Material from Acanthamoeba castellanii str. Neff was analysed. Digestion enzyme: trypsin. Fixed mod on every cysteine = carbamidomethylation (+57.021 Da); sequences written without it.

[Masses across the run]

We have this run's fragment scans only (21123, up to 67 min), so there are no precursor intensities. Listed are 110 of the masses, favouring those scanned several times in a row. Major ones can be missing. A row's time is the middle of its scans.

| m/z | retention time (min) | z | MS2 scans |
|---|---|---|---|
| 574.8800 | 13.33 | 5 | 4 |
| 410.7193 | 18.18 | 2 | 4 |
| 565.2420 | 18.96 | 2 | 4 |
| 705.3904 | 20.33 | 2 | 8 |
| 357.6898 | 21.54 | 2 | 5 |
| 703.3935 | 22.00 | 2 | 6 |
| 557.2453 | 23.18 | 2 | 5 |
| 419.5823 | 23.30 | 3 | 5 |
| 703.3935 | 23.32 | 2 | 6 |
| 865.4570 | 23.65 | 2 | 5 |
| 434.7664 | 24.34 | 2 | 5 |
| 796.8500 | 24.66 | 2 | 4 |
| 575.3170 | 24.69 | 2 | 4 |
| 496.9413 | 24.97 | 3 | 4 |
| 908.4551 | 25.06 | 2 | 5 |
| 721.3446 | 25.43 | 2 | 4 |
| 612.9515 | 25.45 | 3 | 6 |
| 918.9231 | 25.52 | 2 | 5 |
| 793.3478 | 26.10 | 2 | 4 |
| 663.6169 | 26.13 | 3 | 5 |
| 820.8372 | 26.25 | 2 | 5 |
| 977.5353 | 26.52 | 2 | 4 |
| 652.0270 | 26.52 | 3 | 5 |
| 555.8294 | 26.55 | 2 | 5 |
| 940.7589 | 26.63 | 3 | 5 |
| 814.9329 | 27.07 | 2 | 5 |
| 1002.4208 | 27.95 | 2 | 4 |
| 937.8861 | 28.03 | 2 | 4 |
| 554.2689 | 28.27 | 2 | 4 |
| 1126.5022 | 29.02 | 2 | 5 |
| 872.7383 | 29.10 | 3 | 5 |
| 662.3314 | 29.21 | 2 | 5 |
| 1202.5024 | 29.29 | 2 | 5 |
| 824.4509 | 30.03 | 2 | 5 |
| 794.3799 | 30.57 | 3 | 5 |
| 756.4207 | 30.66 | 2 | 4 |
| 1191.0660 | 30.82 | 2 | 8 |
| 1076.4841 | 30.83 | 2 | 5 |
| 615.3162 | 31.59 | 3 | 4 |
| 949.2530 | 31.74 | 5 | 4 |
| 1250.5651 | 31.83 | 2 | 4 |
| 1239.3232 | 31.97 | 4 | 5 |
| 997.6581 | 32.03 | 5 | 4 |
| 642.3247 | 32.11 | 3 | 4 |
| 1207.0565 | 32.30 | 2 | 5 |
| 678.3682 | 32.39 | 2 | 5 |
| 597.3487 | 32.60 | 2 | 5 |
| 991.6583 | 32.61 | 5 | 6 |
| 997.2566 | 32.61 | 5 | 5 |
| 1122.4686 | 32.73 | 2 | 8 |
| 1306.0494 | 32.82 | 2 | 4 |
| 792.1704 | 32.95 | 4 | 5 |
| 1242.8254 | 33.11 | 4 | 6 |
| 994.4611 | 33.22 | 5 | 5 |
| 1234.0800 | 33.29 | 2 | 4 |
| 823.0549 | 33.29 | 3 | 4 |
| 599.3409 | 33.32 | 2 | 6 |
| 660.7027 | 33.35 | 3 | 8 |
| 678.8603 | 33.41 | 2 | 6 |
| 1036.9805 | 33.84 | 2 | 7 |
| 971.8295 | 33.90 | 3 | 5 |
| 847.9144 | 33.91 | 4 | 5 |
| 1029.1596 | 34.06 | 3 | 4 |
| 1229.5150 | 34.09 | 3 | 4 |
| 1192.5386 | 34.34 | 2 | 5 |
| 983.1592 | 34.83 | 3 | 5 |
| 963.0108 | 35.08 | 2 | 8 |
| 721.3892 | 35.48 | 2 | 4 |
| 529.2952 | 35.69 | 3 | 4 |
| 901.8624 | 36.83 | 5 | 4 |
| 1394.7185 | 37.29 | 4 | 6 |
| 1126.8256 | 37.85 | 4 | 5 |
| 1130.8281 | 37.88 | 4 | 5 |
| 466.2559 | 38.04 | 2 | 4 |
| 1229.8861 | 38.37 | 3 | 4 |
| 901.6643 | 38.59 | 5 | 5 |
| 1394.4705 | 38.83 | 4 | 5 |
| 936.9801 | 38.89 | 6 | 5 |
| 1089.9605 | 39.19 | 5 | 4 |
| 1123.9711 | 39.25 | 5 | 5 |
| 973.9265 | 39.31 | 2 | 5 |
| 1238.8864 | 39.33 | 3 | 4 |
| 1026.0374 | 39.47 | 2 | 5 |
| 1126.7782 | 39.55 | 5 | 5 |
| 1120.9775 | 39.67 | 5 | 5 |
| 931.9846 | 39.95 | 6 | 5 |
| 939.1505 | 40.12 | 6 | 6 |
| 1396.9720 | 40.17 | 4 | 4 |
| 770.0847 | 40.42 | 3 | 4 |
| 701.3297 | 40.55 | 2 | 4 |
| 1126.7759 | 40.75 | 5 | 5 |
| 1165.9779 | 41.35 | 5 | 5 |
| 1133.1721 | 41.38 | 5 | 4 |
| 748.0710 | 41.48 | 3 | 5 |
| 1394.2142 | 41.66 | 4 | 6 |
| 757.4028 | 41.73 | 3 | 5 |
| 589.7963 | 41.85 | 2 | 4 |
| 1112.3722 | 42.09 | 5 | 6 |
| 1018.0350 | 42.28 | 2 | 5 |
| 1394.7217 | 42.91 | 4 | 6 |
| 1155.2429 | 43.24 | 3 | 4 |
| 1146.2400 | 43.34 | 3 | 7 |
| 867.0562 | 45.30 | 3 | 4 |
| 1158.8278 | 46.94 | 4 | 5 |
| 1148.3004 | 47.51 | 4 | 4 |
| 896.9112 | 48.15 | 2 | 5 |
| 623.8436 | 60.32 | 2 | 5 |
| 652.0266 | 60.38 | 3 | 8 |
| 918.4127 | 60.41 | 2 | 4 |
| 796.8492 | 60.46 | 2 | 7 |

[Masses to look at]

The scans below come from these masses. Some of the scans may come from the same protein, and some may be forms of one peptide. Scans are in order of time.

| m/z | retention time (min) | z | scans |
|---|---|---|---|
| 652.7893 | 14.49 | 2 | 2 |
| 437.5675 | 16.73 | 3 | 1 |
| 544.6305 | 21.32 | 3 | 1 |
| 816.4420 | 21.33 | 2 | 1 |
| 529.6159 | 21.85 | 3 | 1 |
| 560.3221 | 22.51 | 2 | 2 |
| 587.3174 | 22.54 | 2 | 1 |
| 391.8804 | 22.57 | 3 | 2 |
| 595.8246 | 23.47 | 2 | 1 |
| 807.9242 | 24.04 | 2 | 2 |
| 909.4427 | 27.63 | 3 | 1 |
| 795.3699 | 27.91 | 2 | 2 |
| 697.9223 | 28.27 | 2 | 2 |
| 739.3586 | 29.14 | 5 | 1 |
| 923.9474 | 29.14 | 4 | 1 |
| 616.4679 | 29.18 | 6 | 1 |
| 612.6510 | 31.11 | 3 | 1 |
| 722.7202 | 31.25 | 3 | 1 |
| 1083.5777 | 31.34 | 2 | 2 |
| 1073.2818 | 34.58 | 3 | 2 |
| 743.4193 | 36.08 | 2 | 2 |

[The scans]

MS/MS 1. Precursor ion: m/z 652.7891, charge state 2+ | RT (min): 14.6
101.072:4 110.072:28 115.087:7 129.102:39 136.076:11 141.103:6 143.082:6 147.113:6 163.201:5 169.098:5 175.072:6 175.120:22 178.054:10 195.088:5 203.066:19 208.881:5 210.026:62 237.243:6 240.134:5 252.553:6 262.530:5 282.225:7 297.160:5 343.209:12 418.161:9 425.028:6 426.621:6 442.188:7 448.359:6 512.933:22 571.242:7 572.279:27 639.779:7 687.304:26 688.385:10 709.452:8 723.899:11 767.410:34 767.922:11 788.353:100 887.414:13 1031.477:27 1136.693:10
Possible peptides: {"SDAGSVTDGGDAPR": 0.99}
Interpreted peaks:
141.103	int(AP-CO)
169.098	int(AP)
175.072	a2
175.120	y1
203.066	b2
343.209	y3
418.161	b5
572.279	y6
687.304	y7
788.353	y8
887.414	y9
1031.477	y11

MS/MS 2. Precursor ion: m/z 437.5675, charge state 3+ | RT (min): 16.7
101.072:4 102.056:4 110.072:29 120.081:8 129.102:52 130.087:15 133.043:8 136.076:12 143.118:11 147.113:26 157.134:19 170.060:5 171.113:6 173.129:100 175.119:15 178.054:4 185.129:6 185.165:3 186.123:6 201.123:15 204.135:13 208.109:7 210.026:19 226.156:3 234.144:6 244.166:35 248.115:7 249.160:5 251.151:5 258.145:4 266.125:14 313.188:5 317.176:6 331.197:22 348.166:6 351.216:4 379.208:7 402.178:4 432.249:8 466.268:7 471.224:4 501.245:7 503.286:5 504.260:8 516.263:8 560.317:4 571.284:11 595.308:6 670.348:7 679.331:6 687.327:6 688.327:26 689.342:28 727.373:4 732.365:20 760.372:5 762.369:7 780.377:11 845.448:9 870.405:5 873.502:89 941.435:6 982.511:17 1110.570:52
Possible peptides: {"SLGAHLHYTPSK": 0.99}
Interpreted peaks:
110.072	H immonium
129.102	y1-H2O
130.087	y1-NH3
136.076	Y immonium
147.113	y1
173.129	a2
201.123	b2
234.144	y2
258.145	b3
266.125	int(GAH)
313.188	y3-H2O
331.197	y3
379.208	int(LGAH)
402.178	int(HYT)
432.249	y4
595.308	y5
732.365	y6
845.448	y7
982.511	y8
1110.570	y10

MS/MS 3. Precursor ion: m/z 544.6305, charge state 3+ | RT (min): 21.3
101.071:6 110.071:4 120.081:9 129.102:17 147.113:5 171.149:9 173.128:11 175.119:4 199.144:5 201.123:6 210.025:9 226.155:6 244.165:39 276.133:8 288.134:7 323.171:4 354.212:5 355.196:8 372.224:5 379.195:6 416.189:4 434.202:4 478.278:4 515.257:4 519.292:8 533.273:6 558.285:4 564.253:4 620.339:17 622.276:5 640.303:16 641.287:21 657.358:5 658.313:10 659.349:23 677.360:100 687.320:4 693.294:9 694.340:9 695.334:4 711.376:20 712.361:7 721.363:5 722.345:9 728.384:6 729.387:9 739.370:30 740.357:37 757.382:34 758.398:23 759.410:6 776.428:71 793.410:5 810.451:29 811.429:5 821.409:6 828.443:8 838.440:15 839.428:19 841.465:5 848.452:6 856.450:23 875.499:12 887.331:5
Possible peptides: {"QANKTDVVVGTFQPK": 0.99}
Interpreted peaks:
101.071	a1
120.081	F immonium
129.102	y1-H2O
147.113	y1
171.149	int(VV-CO)
199.144	int(VV)
226.155	y2-H2O
244.165	y2
276.133	int(FQ)
354.212	y3-H2O
355.196	y3-NH3
372.224	y3
379.195	b7++
434.202	int(GTFQ)
519.292	y4
620.339	y5
640.303	b6-H2O
641.287	b6-NH3
658.313	b6
659.349	y6-H2O
677.360	y6
729.387	a7
739.370	b7-H2O
740.357	b7-NH3
757.382	b7
776.428	y7
838.440	b8-H2O
839.428	b8-NH3
856.450	b8
875.499	y8

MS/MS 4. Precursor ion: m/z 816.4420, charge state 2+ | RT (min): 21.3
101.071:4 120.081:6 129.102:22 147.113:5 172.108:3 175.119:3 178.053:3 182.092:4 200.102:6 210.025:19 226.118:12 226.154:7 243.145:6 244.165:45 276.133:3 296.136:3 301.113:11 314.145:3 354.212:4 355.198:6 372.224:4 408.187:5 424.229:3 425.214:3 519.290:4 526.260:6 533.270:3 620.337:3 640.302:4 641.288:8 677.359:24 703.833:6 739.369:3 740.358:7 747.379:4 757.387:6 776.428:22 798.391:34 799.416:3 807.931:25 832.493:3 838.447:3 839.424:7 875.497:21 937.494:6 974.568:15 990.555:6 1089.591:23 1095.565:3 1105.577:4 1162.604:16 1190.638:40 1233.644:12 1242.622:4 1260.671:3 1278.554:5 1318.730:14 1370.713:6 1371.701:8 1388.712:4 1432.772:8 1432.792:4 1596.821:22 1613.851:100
The same neutral mass as scan 3, in a different charge state and at about the same time. Shared peaks include that scan's y1, y2, y3, y4, y5, y6, y7 and y8.
Possible peptides: {"QANKTDVVVGTFQPK": 0.99}
Interpreted peaks:
101.071	a1
120.081	F immonium
129.102	y1-H2O
147.113	y1
172.108	a2
182.092	b2-H2O
200.102	b2
226.118	int(QP)
226.154	y2-H2O
243.145	int(NK)
244.165	y2
276.133	int(FQ)
296.136	b3-H2O
314.145	b3
354.212	y3-H2O
355.198	y3-NH3
372.224	y3
424.229	b4-H2O
425.214	b4-NH3
519.290	y4
526.260	b5-NH3
620.337	y5
640.302	b6-H2O
641.288	b6-NH3
677.359	y6
739.369	b7-H2O
740.358	b7-NH3
757.387	b7
776.428	y7
807.931	prec-NH3++
838.447	b8-H2O
839.424	b8-NH3
875.497	y8
974.568	y9
1089.591	y10
1190.638	y11
1318.730	y12
1370.713	b13-H2O
1388.712	b13
1432.772	y13
Another precursor seems to contribute: ANDVAGDGTTTATVLAR [z=2] - y1 175.119, b3 301.113, y10 990.555, y11 1105.577, y12 1162.604, y13 1233.644

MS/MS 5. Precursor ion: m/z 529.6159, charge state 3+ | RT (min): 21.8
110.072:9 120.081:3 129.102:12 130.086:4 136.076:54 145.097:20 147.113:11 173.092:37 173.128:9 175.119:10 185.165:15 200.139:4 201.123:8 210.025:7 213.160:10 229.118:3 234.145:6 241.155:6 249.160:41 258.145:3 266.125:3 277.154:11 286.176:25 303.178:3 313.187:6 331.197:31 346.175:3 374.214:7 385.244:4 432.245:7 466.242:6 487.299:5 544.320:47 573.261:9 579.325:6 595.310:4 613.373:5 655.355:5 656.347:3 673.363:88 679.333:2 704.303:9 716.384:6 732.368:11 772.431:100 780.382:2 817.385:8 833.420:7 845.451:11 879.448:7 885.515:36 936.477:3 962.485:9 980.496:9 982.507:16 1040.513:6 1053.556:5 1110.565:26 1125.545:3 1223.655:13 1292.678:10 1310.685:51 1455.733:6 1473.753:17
Relative to scan 2, the neutral mass is about 276.15 Da heavier. The peaks in common include scan 2's y2, y3, y4, y5, y6, y7, y8 and y10.
Possible peptides: {"LYSLGAHLHYTPSK": 0.99}
Interpreted peaks:
110.072	H immonium
129.102	y1-H2O
130.086	y1-NH3
136.076	Y immonium
147.113	y1
234.145	y2
249.160	a2
258.145	int(SLG)
266.125	int(GAH)
277.154	b2
313.187	y3-H2O
331.197	y3
346.175	b3-H2O
432.245	y4
595.310	y5
732.368	y6
845.451	y7
982.507	y8
1053.556	y9
1110.565	y10
1223.655	y11
1292.678	y12-H2O
1310.685	y12
1455.733	y13-H2O
1473.753	y13

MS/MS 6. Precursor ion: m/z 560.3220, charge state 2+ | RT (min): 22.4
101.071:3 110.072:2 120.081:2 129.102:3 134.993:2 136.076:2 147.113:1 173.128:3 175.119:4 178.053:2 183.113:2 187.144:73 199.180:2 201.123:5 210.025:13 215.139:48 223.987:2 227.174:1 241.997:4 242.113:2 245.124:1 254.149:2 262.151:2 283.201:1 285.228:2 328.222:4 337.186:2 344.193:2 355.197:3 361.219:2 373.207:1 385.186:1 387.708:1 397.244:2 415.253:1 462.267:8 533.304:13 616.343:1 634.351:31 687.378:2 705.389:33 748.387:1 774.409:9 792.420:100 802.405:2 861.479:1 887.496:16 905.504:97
Possible peptides: {"TLLSATATVSR": 0.99}
Interpreted peaks:
173.128	int(LS-CO)
175.119	y1
183.113	int(LS-H2O)
187.144	a2
199.180	int(LL-CO)
201.123	int(LS)
215.139	b2
227.174	int(LL)
245.124	y2-NH3
262.151	y2
328.222	b3
344.193	y3-NH3
361.219	y3
373.207	int(LSAT)
387.708	y8-H2O++
397.244	b4-H2O
415.253	b4
462.267	y4
533.304	y5
616.343	y6-H2O
634.351	y6
687.378	y7-H2O
705.389	y7
774.409	y8-H2O
792.420	y8
887.496	y9-H2O
905.504	y9

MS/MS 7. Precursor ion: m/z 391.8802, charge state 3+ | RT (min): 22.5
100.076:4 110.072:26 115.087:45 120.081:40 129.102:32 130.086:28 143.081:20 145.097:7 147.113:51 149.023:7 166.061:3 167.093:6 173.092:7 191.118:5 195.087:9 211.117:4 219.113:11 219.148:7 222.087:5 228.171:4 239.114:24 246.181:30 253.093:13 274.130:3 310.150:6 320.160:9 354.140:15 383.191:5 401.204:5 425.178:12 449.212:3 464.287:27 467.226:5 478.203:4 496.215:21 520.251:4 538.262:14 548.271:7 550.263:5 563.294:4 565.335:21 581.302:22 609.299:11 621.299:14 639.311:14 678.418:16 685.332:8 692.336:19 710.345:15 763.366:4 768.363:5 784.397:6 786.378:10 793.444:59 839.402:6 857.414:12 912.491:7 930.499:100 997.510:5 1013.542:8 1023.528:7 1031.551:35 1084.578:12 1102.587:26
Possible peptides: {"AATHDLTAFVK": 0.99}
Interpreted peaks:
110.072	H immonium
115.087	a2
120.081	F immonium
129.102	y1-H2O
130.086	y1-NH3
143.081	b2
145.097	int(AT-CO)
147.113	y1
173.092	int(AT)
191.118	int(AF-CO)
211.117	int(TH-CO)
219.113	int(AF)
228.171	y2-H2O
239.114	int(TH)
246.181	y2
253.093	int(HD)
310.150	int(ATH)
320.160	int(TAF)
354.140	int(THD)
401.204	int(DLTA)
425.178	int(ATHD)
464.287	y4
467.226	int(THDL)
478.203	b5-H2O
496.215	b5
565.335	y5
581.302	a6
609.299	b6
678.418	y6
692.336	b7-H2O
710.345	b7
763.366	b8-H2O
793.444	y7
912.491	y8-H2O
930.499	y8
1013.542	y9-H2O
1031.551	y9
1084.578	y10-H2O
1102.587	y10

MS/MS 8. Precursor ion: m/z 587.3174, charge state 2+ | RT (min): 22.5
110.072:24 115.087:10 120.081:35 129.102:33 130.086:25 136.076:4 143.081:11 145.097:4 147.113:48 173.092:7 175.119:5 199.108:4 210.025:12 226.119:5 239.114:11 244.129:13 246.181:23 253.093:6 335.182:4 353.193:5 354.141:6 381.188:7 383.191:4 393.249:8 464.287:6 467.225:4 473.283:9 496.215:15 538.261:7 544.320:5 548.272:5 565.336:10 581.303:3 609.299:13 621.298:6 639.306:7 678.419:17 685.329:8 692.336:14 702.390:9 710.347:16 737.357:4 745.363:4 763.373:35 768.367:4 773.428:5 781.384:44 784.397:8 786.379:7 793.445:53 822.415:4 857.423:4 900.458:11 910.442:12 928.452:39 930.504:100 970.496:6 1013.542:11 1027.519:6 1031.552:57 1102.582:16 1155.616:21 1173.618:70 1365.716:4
Same neutral mass as scan 7, in a different charge state and at about the same time. Shared peaks include scan 7's y2, y4, y5, y6, y7, y8, y9 and y10.
Possible peptides: {"AATHDLTAFVK": 0.99}
Interpreted peaks:
110.072	H immonium
115.087	a2
120.081	F immonium
129.102	y1-H2O
130.086	y1-NH3
143.081	b2
145.097	int(AT-CO)
147.113	y1
173.092	int(AT)
226.119	b3-H2O
239.114	int(TH)
244.129	b3
246.181	y2
253.093	int(HD)
353.193	a4
354.141	int(THD)
381.188	b4
393.249	y3
464.287	y4
467.225	int(THDL)
496.215	b5
565.336	y5
581.303	a6
609.299	b6
678.419	y6
692.336	b7-H2O
710.347	b7
763.373	b8-H2O
781.384	b8
793.445	y7
900.458	a9
910.442	b9-H2O
928.452	b9
930.504	y8
1013.542	y9-H2O
1027.519	b10
1031.552	y9
1102.582	y10

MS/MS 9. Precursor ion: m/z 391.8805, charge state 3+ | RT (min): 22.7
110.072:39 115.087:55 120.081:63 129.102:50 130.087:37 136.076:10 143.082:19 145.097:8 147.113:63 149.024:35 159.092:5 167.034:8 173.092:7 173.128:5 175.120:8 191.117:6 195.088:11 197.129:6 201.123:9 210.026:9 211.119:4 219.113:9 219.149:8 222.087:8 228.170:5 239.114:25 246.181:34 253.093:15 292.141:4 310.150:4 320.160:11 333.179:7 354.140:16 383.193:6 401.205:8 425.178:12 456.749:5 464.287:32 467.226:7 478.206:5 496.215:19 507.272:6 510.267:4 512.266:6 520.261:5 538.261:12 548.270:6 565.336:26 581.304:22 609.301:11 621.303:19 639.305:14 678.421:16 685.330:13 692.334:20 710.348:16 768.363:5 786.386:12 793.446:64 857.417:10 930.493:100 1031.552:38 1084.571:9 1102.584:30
Same neutral mass as scan 8, in a different charge state and at about the same time. The peaks in common include that scan's y1, y2, y4, y5, y6, y7, y9 and y10.
Possible peptides: {"AATHDLTAFVK": 0.99}
Interpreted peaks:
110.072	H immonium
115.087	a2
120.081	F immonium
129.102	y1-H2O
130.087	y1-NH3
143.082	b2
145.097	int(AT-CO)
147.113	y1
173.092	int(AT)
191.117	int(AF-CO)
197.129	y3++
211.119	int(TH-CO)
219.113	int(AF)
228.170	y2-H2O
239.114	int(TH)
246.181	y2
253.093	int(HD)
292.141	int(ATH-H2O)
310.150	int(ATH)
320.160	int(TAF)
354.140	int(THD)
401.205	int(DLTA)
425.178	int(ATHD)
456.749	y8-H2O++
464.287	y4
467.226	int(THDL)
478.206	b5-H2O
496.215	b5
507.272	y9-H2O++
565.336	y5
581.304	a6
609.301	b6
678.421	y6
692.334	b7-H2O
710.348	b7
793.446	y7
1031.552	y9
1084.571	y10-H2O
1102.584	y10

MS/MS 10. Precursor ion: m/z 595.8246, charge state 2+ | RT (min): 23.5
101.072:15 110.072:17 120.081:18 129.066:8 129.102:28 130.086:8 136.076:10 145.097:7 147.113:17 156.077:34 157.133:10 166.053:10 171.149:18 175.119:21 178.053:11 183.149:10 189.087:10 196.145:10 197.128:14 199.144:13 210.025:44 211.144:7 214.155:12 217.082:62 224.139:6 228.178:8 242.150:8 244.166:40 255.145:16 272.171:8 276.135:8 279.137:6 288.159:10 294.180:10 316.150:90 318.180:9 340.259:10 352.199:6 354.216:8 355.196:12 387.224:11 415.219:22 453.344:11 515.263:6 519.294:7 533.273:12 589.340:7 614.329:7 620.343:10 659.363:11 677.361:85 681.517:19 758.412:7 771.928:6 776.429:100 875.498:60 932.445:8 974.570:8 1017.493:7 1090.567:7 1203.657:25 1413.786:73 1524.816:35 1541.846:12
Compared with scan 4, the neutral mass is about 441.23 Da lighter. The peaks in common include scan 4's y1, y2, y4, y5, y6, y7, y8 and y9. Moved by the same mass: that scan's b7 to 316.150 (b3 here).
Possible peptides: {"TDVVVGTFQPK": 0.99}
Interpreted peaks:
101.072	Q immonium
120.081	F immonium
129.102	y1-H2O
130.086	y1-NH3
147.113	y1
171.149	int(VV-CO)
189.087	a2
199.144	int(VV)
217.082	b2
244.166	y2
276.135	int(FQ)
316.150	b3
354.216	y3-H2O
355.196	y3-NH3
387.224	a4
415.219	b4
519.294	y4
620.343	y5
677.361	y6
758.412	y7-H2O
776.429	y7
875.498	y8
974.570	y9

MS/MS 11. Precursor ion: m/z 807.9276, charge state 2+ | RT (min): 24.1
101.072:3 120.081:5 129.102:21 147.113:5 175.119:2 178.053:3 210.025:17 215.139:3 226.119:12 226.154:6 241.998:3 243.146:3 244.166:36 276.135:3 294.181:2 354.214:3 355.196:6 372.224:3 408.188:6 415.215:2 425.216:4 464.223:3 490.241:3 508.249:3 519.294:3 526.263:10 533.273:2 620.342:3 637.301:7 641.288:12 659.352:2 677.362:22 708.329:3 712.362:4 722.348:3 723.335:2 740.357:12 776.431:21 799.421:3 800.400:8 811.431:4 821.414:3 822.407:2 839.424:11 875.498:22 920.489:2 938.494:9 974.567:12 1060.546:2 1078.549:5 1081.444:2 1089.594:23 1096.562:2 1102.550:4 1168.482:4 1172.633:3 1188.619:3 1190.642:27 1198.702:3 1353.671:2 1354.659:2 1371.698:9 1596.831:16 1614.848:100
Relative to scan 4, this peptide measures about 17.03 Da lighter. Shared peaks include that scan's y4, y5, y6, y7, y8, y9, y10 and y11. Moved by the same mass: scan 4's b7 to 740.357, b13 to 1371.698.
Possible peptides: {"[-17.0265]-QANKTDVVVGTFQPK": 0.99}
Interpreted peaks:
101.072	Q immonium
120.081	F immonium
129.102	y1-H2O
147.113	y1
226.119	int(QP)
226.154	y2-H2O
243.146	int(NK)
244.166	y2
276.135	int(FQ)
354.214	y3-H2O
355.196	y3-NH3
372.224	y3
408.188	b4-NH3
425.216	b4
508.249	b5-H2O
519.294	y4
526.263	b5
620.342	y5
641.288	b6
659.352	y6-H2O
677.362	y6
712.362	a7
722.348	b7-H2O
723.335	b7-NH3
740.357	b7
776.431	y7
799.421	prec-NH3++
811.431	a8
821.414	b8-H2O
822.407	b8-NH3
839.424	b8
875.498	y8
920.489	b9-H2O
938.494	b9
974.567	y9
1078.549	b11-H2O
1089.594	y10
1096.562	b11
1172.633	y11-H2O
1190.642	y11
1353.671	b13-H2O
1354.659	b13-NH3
1371.698	b13
1614.848	prec

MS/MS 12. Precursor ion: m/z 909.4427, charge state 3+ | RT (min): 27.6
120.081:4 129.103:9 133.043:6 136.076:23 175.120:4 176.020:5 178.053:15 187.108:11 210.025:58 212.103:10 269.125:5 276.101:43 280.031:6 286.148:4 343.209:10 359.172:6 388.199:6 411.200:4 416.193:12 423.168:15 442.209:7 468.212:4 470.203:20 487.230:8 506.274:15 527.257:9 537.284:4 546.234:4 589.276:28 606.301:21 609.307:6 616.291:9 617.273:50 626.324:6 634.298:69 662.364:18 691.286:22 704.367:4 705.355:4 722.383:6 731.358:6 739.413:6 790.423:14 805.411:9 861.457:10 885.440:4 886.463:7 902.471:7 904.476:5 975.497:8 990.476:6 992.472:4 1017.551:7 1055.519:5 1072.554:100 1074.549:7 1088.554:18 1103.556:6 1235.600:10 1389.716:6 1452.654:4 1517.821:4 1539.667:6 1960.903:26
Possible peptides: unassigned

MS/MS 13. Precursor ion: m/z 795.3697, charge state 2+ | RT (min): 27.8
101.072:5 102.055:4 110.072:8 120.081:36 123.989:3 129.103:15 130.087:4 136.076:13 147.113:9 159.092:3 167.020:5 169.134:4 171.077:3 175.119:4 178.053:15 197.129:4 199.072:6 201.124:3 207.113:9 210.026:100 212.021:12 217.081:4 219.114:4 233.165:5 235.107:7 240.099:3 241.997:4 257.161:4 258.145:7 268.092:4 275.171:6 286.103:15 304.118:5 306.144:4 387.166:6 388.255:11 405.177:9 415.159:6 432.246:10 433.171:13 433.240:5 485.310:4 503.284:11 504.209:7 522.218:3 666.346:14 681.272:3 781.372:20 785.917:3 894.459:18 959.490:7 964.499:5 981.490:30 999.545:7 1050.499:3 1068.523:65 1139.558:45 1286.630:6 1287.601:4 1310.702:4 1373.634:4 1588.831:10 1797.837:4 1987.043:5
Possible peptides: {"ESSFASSLDYDLQK": 0.99}
Interpreted peaks:
101.072	Q immonium
102.055	a1
120.081	F immonium
129.103	y1-H2O
130.087	y1-NH3
136.076	Y immonium
147.113	y1
199.072	b2-H2O
201.124	int(SL)
207.113	int(SF-CO)
217.081	b2
219.114	int(FA)
235.107	int(SF)
257.161	y2-H2O
258.145	y2-NH3
275.171	y2
286.103	b3-H2O
304.118	b3
306.144	int(SFA)
388.255	y3
433.171	b4-H2O
503.284	y4
504.209	b5-H2O
522.218	b5
666.346	y5
781.372	y6
894.459	y7
981.490	y8
1050.499	y9-H2O
1068.523	y9
1139.558	y10
1286.630	y11

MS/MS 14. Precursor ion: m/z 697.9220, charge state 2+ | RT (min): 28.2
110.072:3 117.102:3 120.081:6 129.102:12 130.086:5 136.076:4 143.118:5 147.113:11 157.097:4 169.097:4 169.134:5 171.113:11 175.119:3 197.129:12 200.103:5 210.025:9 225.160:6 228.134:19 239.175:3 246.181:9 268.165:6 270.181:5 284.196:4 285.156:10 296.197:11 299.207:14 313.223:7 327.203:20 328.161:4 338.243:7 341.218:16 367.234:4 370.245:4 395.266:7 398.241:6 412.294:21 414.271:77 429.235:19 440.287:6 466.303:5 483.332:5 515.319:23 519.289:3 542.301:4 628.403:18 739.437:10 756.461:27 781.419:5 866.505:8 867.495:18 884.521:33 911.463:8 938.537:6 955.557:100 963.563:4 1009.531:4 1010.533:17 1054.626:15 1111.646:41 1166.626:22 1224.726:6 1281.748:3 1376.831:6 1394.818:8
Possible peptides: {"LGLGVAQQLTPAVK": 0.99}
Interpreted peaks:
129.102	y1-H2O
130.086	y1-NH3
143.118	a2
147.113	y1
157.097	int(GV)
169.097	int(PA)
171.113	b2
200.103	int(AQ)
228.134	int(GLG)
246.181	y2
268.165	int(PAV)
270.181	int(LGV)
284.196	b3
299.207	y3-H2O
313.223	a4
327.203	int(GLGV)
328.161	int(AQQ)
341.218	b4
412.294	a5
414.271	y4
440.287	b5
515.319	y5
628.403	y6
739.437	y7-NH3
756.461	y7
866.505	y8-H2O
867.495	y8-NH3
884.521	y8
938.537	y9-NH3
955.557	y9
963.563	b10-H2O
1054.626	y10
1111.646	y11
1224.726	y12
1281.748	y13

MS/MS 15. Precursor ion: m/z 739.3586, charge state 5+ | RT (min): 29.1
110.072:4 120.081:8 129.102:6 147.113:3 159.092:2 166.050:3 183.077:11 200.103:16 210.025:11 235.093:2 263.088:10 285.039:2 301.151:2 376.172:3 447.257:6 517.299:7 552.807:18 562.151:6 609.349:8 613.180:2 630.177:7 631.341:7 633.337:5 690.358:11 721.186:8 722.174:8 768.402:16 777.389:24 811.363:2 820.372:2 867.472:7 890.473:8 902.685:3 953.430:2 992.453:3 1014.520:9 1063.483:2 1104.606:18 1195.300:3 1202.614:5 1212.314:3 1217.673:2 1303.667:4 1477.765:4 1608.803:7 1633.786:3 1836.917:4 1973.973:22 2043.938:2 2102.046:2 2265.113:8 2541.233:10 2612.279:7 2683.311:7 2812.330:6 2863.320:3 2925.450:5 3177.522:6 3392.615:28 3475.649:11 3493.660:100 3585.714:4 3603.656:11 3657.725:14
Possible peptides: {"AQTGASHDLEAAFEYKHEVGTFTSTFVHNPTTAK": 0.99}
Interpreted peaks:
110.072	H immonium
120.081	F immonium
129.102	y1-H2O
147.113	y1
183.077	b2-NH3
200.103	b2
301.151	b3
517.299	y5
631.341	y6
768.402	y7
867.472	y8
992.453	b10-H2O
1063.483	b11-H2O
1202.614	y11
1303.667	y12
1608.803	y15
1836.917	y17
1973.973	y18
2102.046	y19
2265.113	y20
2541.233	y22
2612.279	y23
2683.311	y24
2812.330	y25
2925.450	y26
3177.522	y28
3392.615	y31
3475.649	b32
3493.660	y32

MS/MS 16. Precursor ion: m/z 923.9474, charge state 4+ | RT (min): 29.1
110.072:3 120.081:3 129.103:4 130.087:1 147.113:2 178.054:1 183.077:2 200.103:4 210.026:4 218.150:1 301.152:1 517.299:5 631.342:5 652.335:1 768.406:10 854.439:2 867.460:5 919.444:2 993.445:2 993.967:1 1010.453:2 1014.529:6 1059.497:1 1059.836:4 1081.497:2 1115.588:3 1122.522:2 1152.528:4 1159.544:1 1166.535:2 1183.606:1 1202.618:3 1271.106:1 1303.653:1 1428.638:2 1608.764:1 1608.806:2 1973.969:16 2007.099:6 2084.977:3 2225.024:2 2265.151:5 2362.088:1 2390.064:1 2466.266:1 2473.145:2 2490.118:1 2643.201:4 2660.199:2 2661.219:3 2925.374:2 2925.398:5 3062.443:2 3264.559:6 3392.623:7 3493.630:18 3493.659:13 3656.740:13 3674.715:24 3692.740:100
The same neutral mass as scan 15, at another charge and at about the same time. The peaks in common include scan 15's y8, y11, y12, y15, y18, y20, y31 and y32.
Possible peptides: {"AQTGASHDLEAAFEYKHEVGTFTSTFVHNPTTAK": 0.99}
Interpreted peaks:
110.072	H immonium
120.081	F immonium
129.103	y1-H2O
130.087	y1-NH3
147.113	y1
183.077	b2-NH3
200.103	b2
218.150	y2
301.152	b3
517.299	y5
631.342	y6
652.335	y12++
768.406	y7
854.439	y16++
867.460	y8
919.444	prec-H2O++++
993.445	b18++
1010.453	b10
1014.529	y9
1059.497	b29+++
1059.836	y28+++
1081.497	b11
1115.588	y10
1152.528	b12
1202.618	y11
1303.653	y12
1428.638	b14
1608.806	y15
1973.969	y18
2084.977	b19
2225.024	b21-H2O
2265.151	y20
2473.145	b23-H2O
2661.219	b25-H2O
2925.374	b27
3062.443	b28
3264.559	y29
3392.623	y31
3493.659	y32

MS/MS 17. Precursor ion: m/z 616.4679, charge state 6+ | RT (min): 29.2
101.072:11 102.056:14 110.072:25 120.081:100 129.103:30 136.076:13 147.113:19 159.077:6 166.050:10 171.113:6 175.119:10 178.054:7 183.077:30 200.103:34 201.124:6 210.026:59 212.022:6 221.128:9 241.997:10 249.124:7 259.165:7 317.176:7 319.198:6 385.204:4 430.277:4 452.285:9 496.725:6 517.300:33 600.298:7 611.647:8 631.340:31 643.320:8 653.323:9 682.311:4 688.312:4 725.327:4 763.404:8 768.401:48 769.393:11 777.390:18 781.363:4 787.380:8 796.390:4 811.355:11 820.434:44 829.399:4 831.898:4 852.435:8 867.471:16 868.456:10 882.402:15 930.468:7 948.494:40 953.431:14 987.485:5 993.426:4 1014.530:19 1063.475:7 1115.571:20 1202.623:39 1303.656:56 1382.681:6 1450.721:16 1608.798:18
Possible peptides: {"AQTGASHDLEAAFEYKHEVGTFTSTFVHNPTTAK picked at isotope +1": 0.90}
Interpreted peaks:
101.072	Q immonium
102.056	E immonium
110.072	H immonium
120.081	F immonium
129.103	y1-H2O
136.076	Y immonium
147.113	y1
159.077	int(TG)
183.077	b2-NH3
200.103	b2
201.124	y2-NH3
221.128	int(TF-CO)
249.124	int(TF)
319.198	y3
496.725	b10-H2O++
517.300	y5
631.340	y6
643.320	y12-H2O++
768.401	y7
796.390	y15-NH3++
867.471	y8
987.485	y18++
993.426	b10-NH3
1014.530	y9
1063.475	b11-H2O
1115.571	y10
1202.623	y11
1303.656	y12
1450.721	y13
1608.798	y15

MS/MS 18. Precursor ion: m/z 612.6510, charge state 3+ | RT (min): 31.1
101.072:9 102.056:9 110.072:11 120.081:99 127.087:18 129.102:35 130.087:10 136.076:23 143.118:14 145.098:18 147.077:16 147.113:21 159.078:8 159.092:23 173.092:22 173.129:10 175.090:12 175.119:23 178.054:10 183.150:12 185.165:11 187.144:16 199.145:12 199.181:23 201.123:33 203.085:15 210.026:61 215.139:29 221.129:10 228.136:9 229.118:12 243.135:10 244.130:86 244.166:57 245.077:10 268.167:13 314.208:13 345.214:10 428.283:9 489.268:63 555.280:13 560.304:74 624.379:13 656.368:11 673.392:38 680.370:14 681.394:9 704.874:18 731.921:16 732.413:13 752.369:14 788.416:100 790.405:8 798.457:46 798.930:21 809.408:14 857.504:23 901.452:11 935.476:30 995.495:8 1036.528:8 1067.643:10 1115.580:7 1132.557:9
Possible peptides: {"ATLGTELNTFDLAGSTPK": 0.99}
Interpreted peaks:
102.056	E immonium
120.081	F immonium
129.102	y1-H2O
130.087	y1-NH3
145.098	a2
147.113	y1
159.078	int(GT)
173.092	b2
187.144	int(TL-CO)
201.123	int(DL-CO)
215.139	int(TL)
228.136	int(LN)
229.118	int(DL)
243.135	int(EL)
244.166	y2
268.167	b3-H2O
345.214	y3
489.268	y5
555.280	b6-H2O
560.304	y6
656.368	y7-NH3
673.392	y7
788.416	y8
935.476	y9
1036.528	y10
1132.557	y11-H2O

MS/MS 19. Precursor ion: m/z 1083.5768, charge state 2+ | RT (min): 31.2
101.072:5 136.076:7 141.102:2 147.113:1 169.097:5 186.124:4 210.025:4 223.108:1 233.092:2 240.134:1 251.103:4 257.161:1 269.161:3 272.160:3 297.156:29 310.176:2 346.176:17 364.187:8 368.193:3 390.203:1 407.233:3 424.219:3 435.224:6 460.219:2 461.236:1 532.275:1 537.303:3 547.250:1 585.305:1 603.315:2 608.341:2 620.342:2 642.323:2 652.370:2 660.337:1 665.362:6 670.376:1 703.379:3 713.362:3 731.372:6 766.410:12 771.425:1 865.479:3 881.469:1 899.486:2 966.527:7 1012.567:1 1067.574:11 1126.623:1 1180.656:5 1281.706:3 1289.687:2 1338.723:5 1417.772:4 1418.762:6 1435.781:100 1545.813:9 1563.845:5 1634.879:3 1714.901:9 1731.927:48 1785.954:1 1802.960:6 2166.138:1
Possible peptides: {"YSLAPAQPGTLTTVTGALNYK": 0.99}
Interpreted peaks:
101.072	Q immonium
136.076	Y immonium
141.102	int(AP-CO)
147.113	y1
169.097	int(AP)
223.108	a2
233.092	b2-H2O
240.134	int(APA)
251.103	b2
272.160	int(SLA)
297.156	int(PAQ)
310.176	y2
346.176	b3-H2O
364.187	b3
368.193	int(APAQ)
424.219	y3
435.224	b4
532.275	b5
537.303	y4
585.305	b6-H2O
603.315	b6
608.341	y5
665.362	y6
703.379	a7
713.362	b7-H2O
731.372	b7
766.410	y7
865.479	y8
966.527	y9
1067.574	y10
1180.656	y11
1281.706	y12
1338.723	y13
1417.772	y14-H2O
1418.762	y14-NH3
1435.781	y14
1563.845	y15
1634.879	y16
1714.901	y17-NH3
1731.927	y17
1785.954	y18-NH3
1802.960	y18
2166.138	prec

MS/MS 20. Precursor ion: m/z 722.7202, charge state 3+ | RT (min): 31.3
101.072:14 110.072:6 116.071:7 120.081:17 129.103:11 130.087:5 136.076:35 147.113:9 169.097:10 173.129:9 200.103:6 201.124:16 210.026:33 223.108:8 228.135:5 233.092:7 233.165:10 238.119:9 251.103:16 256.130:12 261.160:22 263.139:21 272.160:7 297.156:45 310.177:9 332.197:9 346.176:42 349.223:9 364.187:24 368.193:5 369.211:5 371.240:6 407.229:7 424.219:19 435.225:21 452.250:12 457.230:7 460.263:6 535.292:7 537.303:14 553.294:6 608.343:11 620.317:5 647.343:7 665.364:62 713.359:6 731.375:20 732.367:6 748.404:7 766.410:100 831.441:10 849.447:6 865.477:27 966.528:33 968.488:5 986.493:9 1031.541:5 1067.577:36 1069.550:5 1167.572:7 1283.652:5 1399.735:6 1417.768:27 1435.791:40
Same neutral mass as scan 19, in a different charge state and at about the same time. Shared peaks include scan 19's y4, y5, y6, y7, y8, y9, y10 and y14.
Possible peptides: {"YSLAPAQPGTLTTVTGALNYK": 0.99}
Interpreted peaks:
101.072	Q immonium
129.103	y1-H2O
130.087	y1-NH3
136.076	Y immonium
147.113	y1
169.097	int(AP)
173.129	int(SL-CO)
200.103	int(AQ)
201.124	int(SL)
223.108	a2
228.135	int(LN)
233.092	b2-H2O
238.119	int(PGT-H2O)
251.103	b2
256.130	int(PGT)
272.160	int(SLA)
297.156	int(PAQ)
310.177	y2
346.176	b3-H2O
364.187	b3
368.193	int(APAQ)
369.211	int(SLAP)
407.229	a4
424.219	y3
435.225	b4
537.303	y4
608.343	y5
665.364	y6
713.359	b7-H2O
731.375	b7
748.404	y7-H2O
766.410	y7
865.477	y8
966.528	y9
968.488	b10-H2O
986.493	b10
1067.577	y10
1283.652	b13-H2O
1417.768	y14-H2O
1435.791	y14

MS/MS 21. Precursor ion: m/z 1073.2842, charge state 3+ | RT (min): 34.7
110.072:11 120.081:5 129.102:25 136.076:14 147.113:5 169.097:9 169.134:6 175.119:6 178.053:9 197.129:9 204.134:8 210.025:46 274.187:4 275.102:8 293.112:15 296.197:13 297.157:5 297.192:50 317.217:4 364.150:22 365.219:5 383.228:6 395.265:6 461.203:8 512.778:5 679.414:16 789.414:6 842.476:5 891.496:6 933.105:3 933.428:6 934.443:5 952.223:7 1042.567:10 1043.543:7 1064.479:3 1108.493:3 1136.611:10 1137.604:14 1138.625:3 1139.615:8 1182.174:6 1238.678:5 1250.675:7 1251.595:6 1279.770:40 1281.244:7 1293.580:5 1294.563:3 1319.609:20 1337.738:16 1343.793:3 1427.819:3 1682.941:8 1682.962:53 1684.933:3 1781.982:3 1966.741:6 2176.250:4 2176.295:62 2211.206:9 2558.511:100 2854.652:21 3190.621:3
Possible peptides: {"[+42.0106]-SYAPAKPVSVPVVVVPTVVRPAAPLYSNLGK": 0.90}
Interpreted peaks:
129.102	y1-H2O
136.076	Y immonium
147.113	y1
169.097	int(AP)
169.134	int(PV-CO)
197.129	int(PV)
204.134	y2
275.102	b2-H2O
293.112	b2
296.197	int(VPV)
297.192	int(PAK)
317.217	y3
364.150	b3
383.228	int(PVSV)
395.265	int(VPVV)
461.203	b4
512.778	b10-H2O++
891.496	y8
1042.567	b10
1139.615	b11
1238.678	b12
1279.770	y25++
1337.738	b13
1343.793	y26++
1682.962	y16
2176.295	y21
2558.511	y25
2854.652	y28

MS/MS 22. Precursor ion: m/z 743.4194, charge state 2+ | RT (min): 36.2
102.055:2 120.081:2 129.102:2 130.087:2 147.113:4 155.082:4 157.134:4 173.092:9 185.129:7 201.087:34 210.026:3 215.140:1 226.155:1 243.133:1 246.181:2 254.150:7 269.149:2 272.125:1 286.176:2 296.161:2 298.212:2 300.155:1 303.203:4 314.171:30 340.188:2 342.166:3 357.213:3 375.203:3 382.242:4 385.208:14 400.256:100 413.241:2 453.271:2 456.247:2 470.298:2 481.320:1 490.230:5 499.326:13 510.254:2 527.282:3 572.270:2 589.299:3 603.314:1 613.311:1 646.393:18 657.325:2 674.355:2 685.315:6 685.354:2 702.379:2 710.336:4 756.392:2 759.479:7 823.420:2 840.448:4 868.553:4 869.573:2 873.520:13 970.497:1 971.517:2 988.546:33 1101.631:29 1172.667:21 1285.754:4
Possible peptides: {"AELALDNLFVPGVK": 0.99}
Interpreted peaks:
102.055	E immonium
120.081	F immonium
129.102	y1-H2O
130.087	y1-NH3
147.113	y1
155.082	int(PG)
157.134	int(LA-CO)
173.092	a2
185.129	int(LA)
201.087	b2
215.140	int(EL-CO)
243.133	int(EL)
246.181	y2
254.150	int(VPG)
286.176	a3
296.161	b3-H2O
298.212	int(LAL)
300.155	int(ALD)
303.203	y3
314.171	b3
357.213	a4
375.203	int(NLF)
382.242	y4-H2O
385.208	b4
400.256	y4
413.241	int(LALD)
456.247	int(LDNL)
490.230	int(DNLF)
499.326	y5
646.393	y6
710.336	b7-NH3
759.479	y7
823.420	b8-NH3
840.448	b8
873.520	y8
970.497	b9-NH3
971.517	y9-NH3
988.546	y9
1101.631	y10
1172.667	y11
1285.754	y12

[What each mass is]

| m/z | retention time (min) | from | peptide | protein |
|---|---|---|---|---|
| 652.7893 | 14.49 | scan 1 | SDAGSVTDGGDAPR | Eukaryotic porin protein (L8GMR7) |
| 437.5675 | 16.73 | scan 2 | SLGAHLHYTPSK | Eukaryotic porin protein (L8GMR7) |
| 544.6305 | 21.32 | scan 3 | QANKTDVVVGTFQPK | Eukaryotic porin protein (L8GMR7) |
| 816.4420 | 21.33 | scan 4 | QANKTDVVVGTFQPK | Eukaryotic porin protein (L8GMR7) |
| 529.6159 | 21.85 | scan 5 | LYSLGAHLHYTPSK | Eukaryotic porin protein (L8GMR7) |
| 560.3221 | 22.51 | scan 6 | TLLSATATVSR | Eukaryotic porin protein (L8GMR7) |
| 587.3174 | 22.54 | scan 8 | AATHDLTAFVK | Eukaryotic porin protein (L8GMR7) |
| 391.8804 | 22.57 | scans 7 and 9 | AATHDLTAFVK | Eukaryotic porin protein (L8GMR7) |
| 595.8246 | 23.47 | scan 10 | TDVVVGTFQPK | Eukaryotic porin protein (L8GMR7) |
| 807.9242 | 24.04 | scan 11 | [-17.0265]-QANKTDVVVGTFQPK | Eukaryotic porin protein (L8GMR7) |
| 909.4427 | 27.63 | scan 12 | unknown | - |
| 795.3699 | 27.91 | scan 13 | ESSFASSLDYDLQK | Eukaryotic porin protein (L8GMR7) |
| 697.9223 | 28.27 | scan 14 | LGLGVAQQLTPAVK | Eukaryotic porin protein (L8GMR7) |
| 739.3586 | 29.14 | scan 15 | AQTGASHDLEAAFEYKHEVGTFTSTFVHNPTTAK | Eukaryotic porin protein (L8GMR7) |
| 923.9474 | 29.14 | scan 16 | AQTGASHDLEAAFEYKHEVGTFTSTFVHNPTTAK | Eukaryotic porin protein (L8GMR7) |
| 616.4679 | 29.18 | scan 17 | AQTGASHDLEAAFEYKHEVGTFTSTFVHNPTTAK picked at isotope +1 | Eukaryotic porin protein (L8GMR7) |
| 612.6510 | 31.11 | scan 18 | ATLGTELNTFDLAGSTPK | Eukaryotic porin protein (L8GMR7) |
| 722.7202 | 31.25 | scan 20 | YSLAPAQPGTLTTVTGALNYK | Eukaryotic porin protein (L8GMR7) |
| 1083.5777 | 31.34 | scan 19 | YSLAPAQPGTLTTVTGALNYK | Eukaryotic porin protein (L8GMR7) |
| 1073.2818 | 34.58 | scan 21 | [+42.0106]-SYAPAKPVSVPVVVVPTVVRPAAPLYSNLGK | Eukaryotic porin protein (L8GMR7) |
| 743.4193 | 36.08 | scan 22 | AELALDNLFVPGVK | Eukaryotic porin protein (L8GMR7) |

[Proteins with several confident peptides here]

- Scans 1, 2, 3, 4, 5, 6, 7, 8, 9, 10, 11, 13, 14, 15, 16, 17, 18, 19, 20, 21 and 22: 14 peptides of Eukaryotic porin protein (ACA1_105930, L8GMR7). These scans cover residues 2-32, 68-82, 104-117, 122-166, 177-250 and 279-310 of its 319 residues.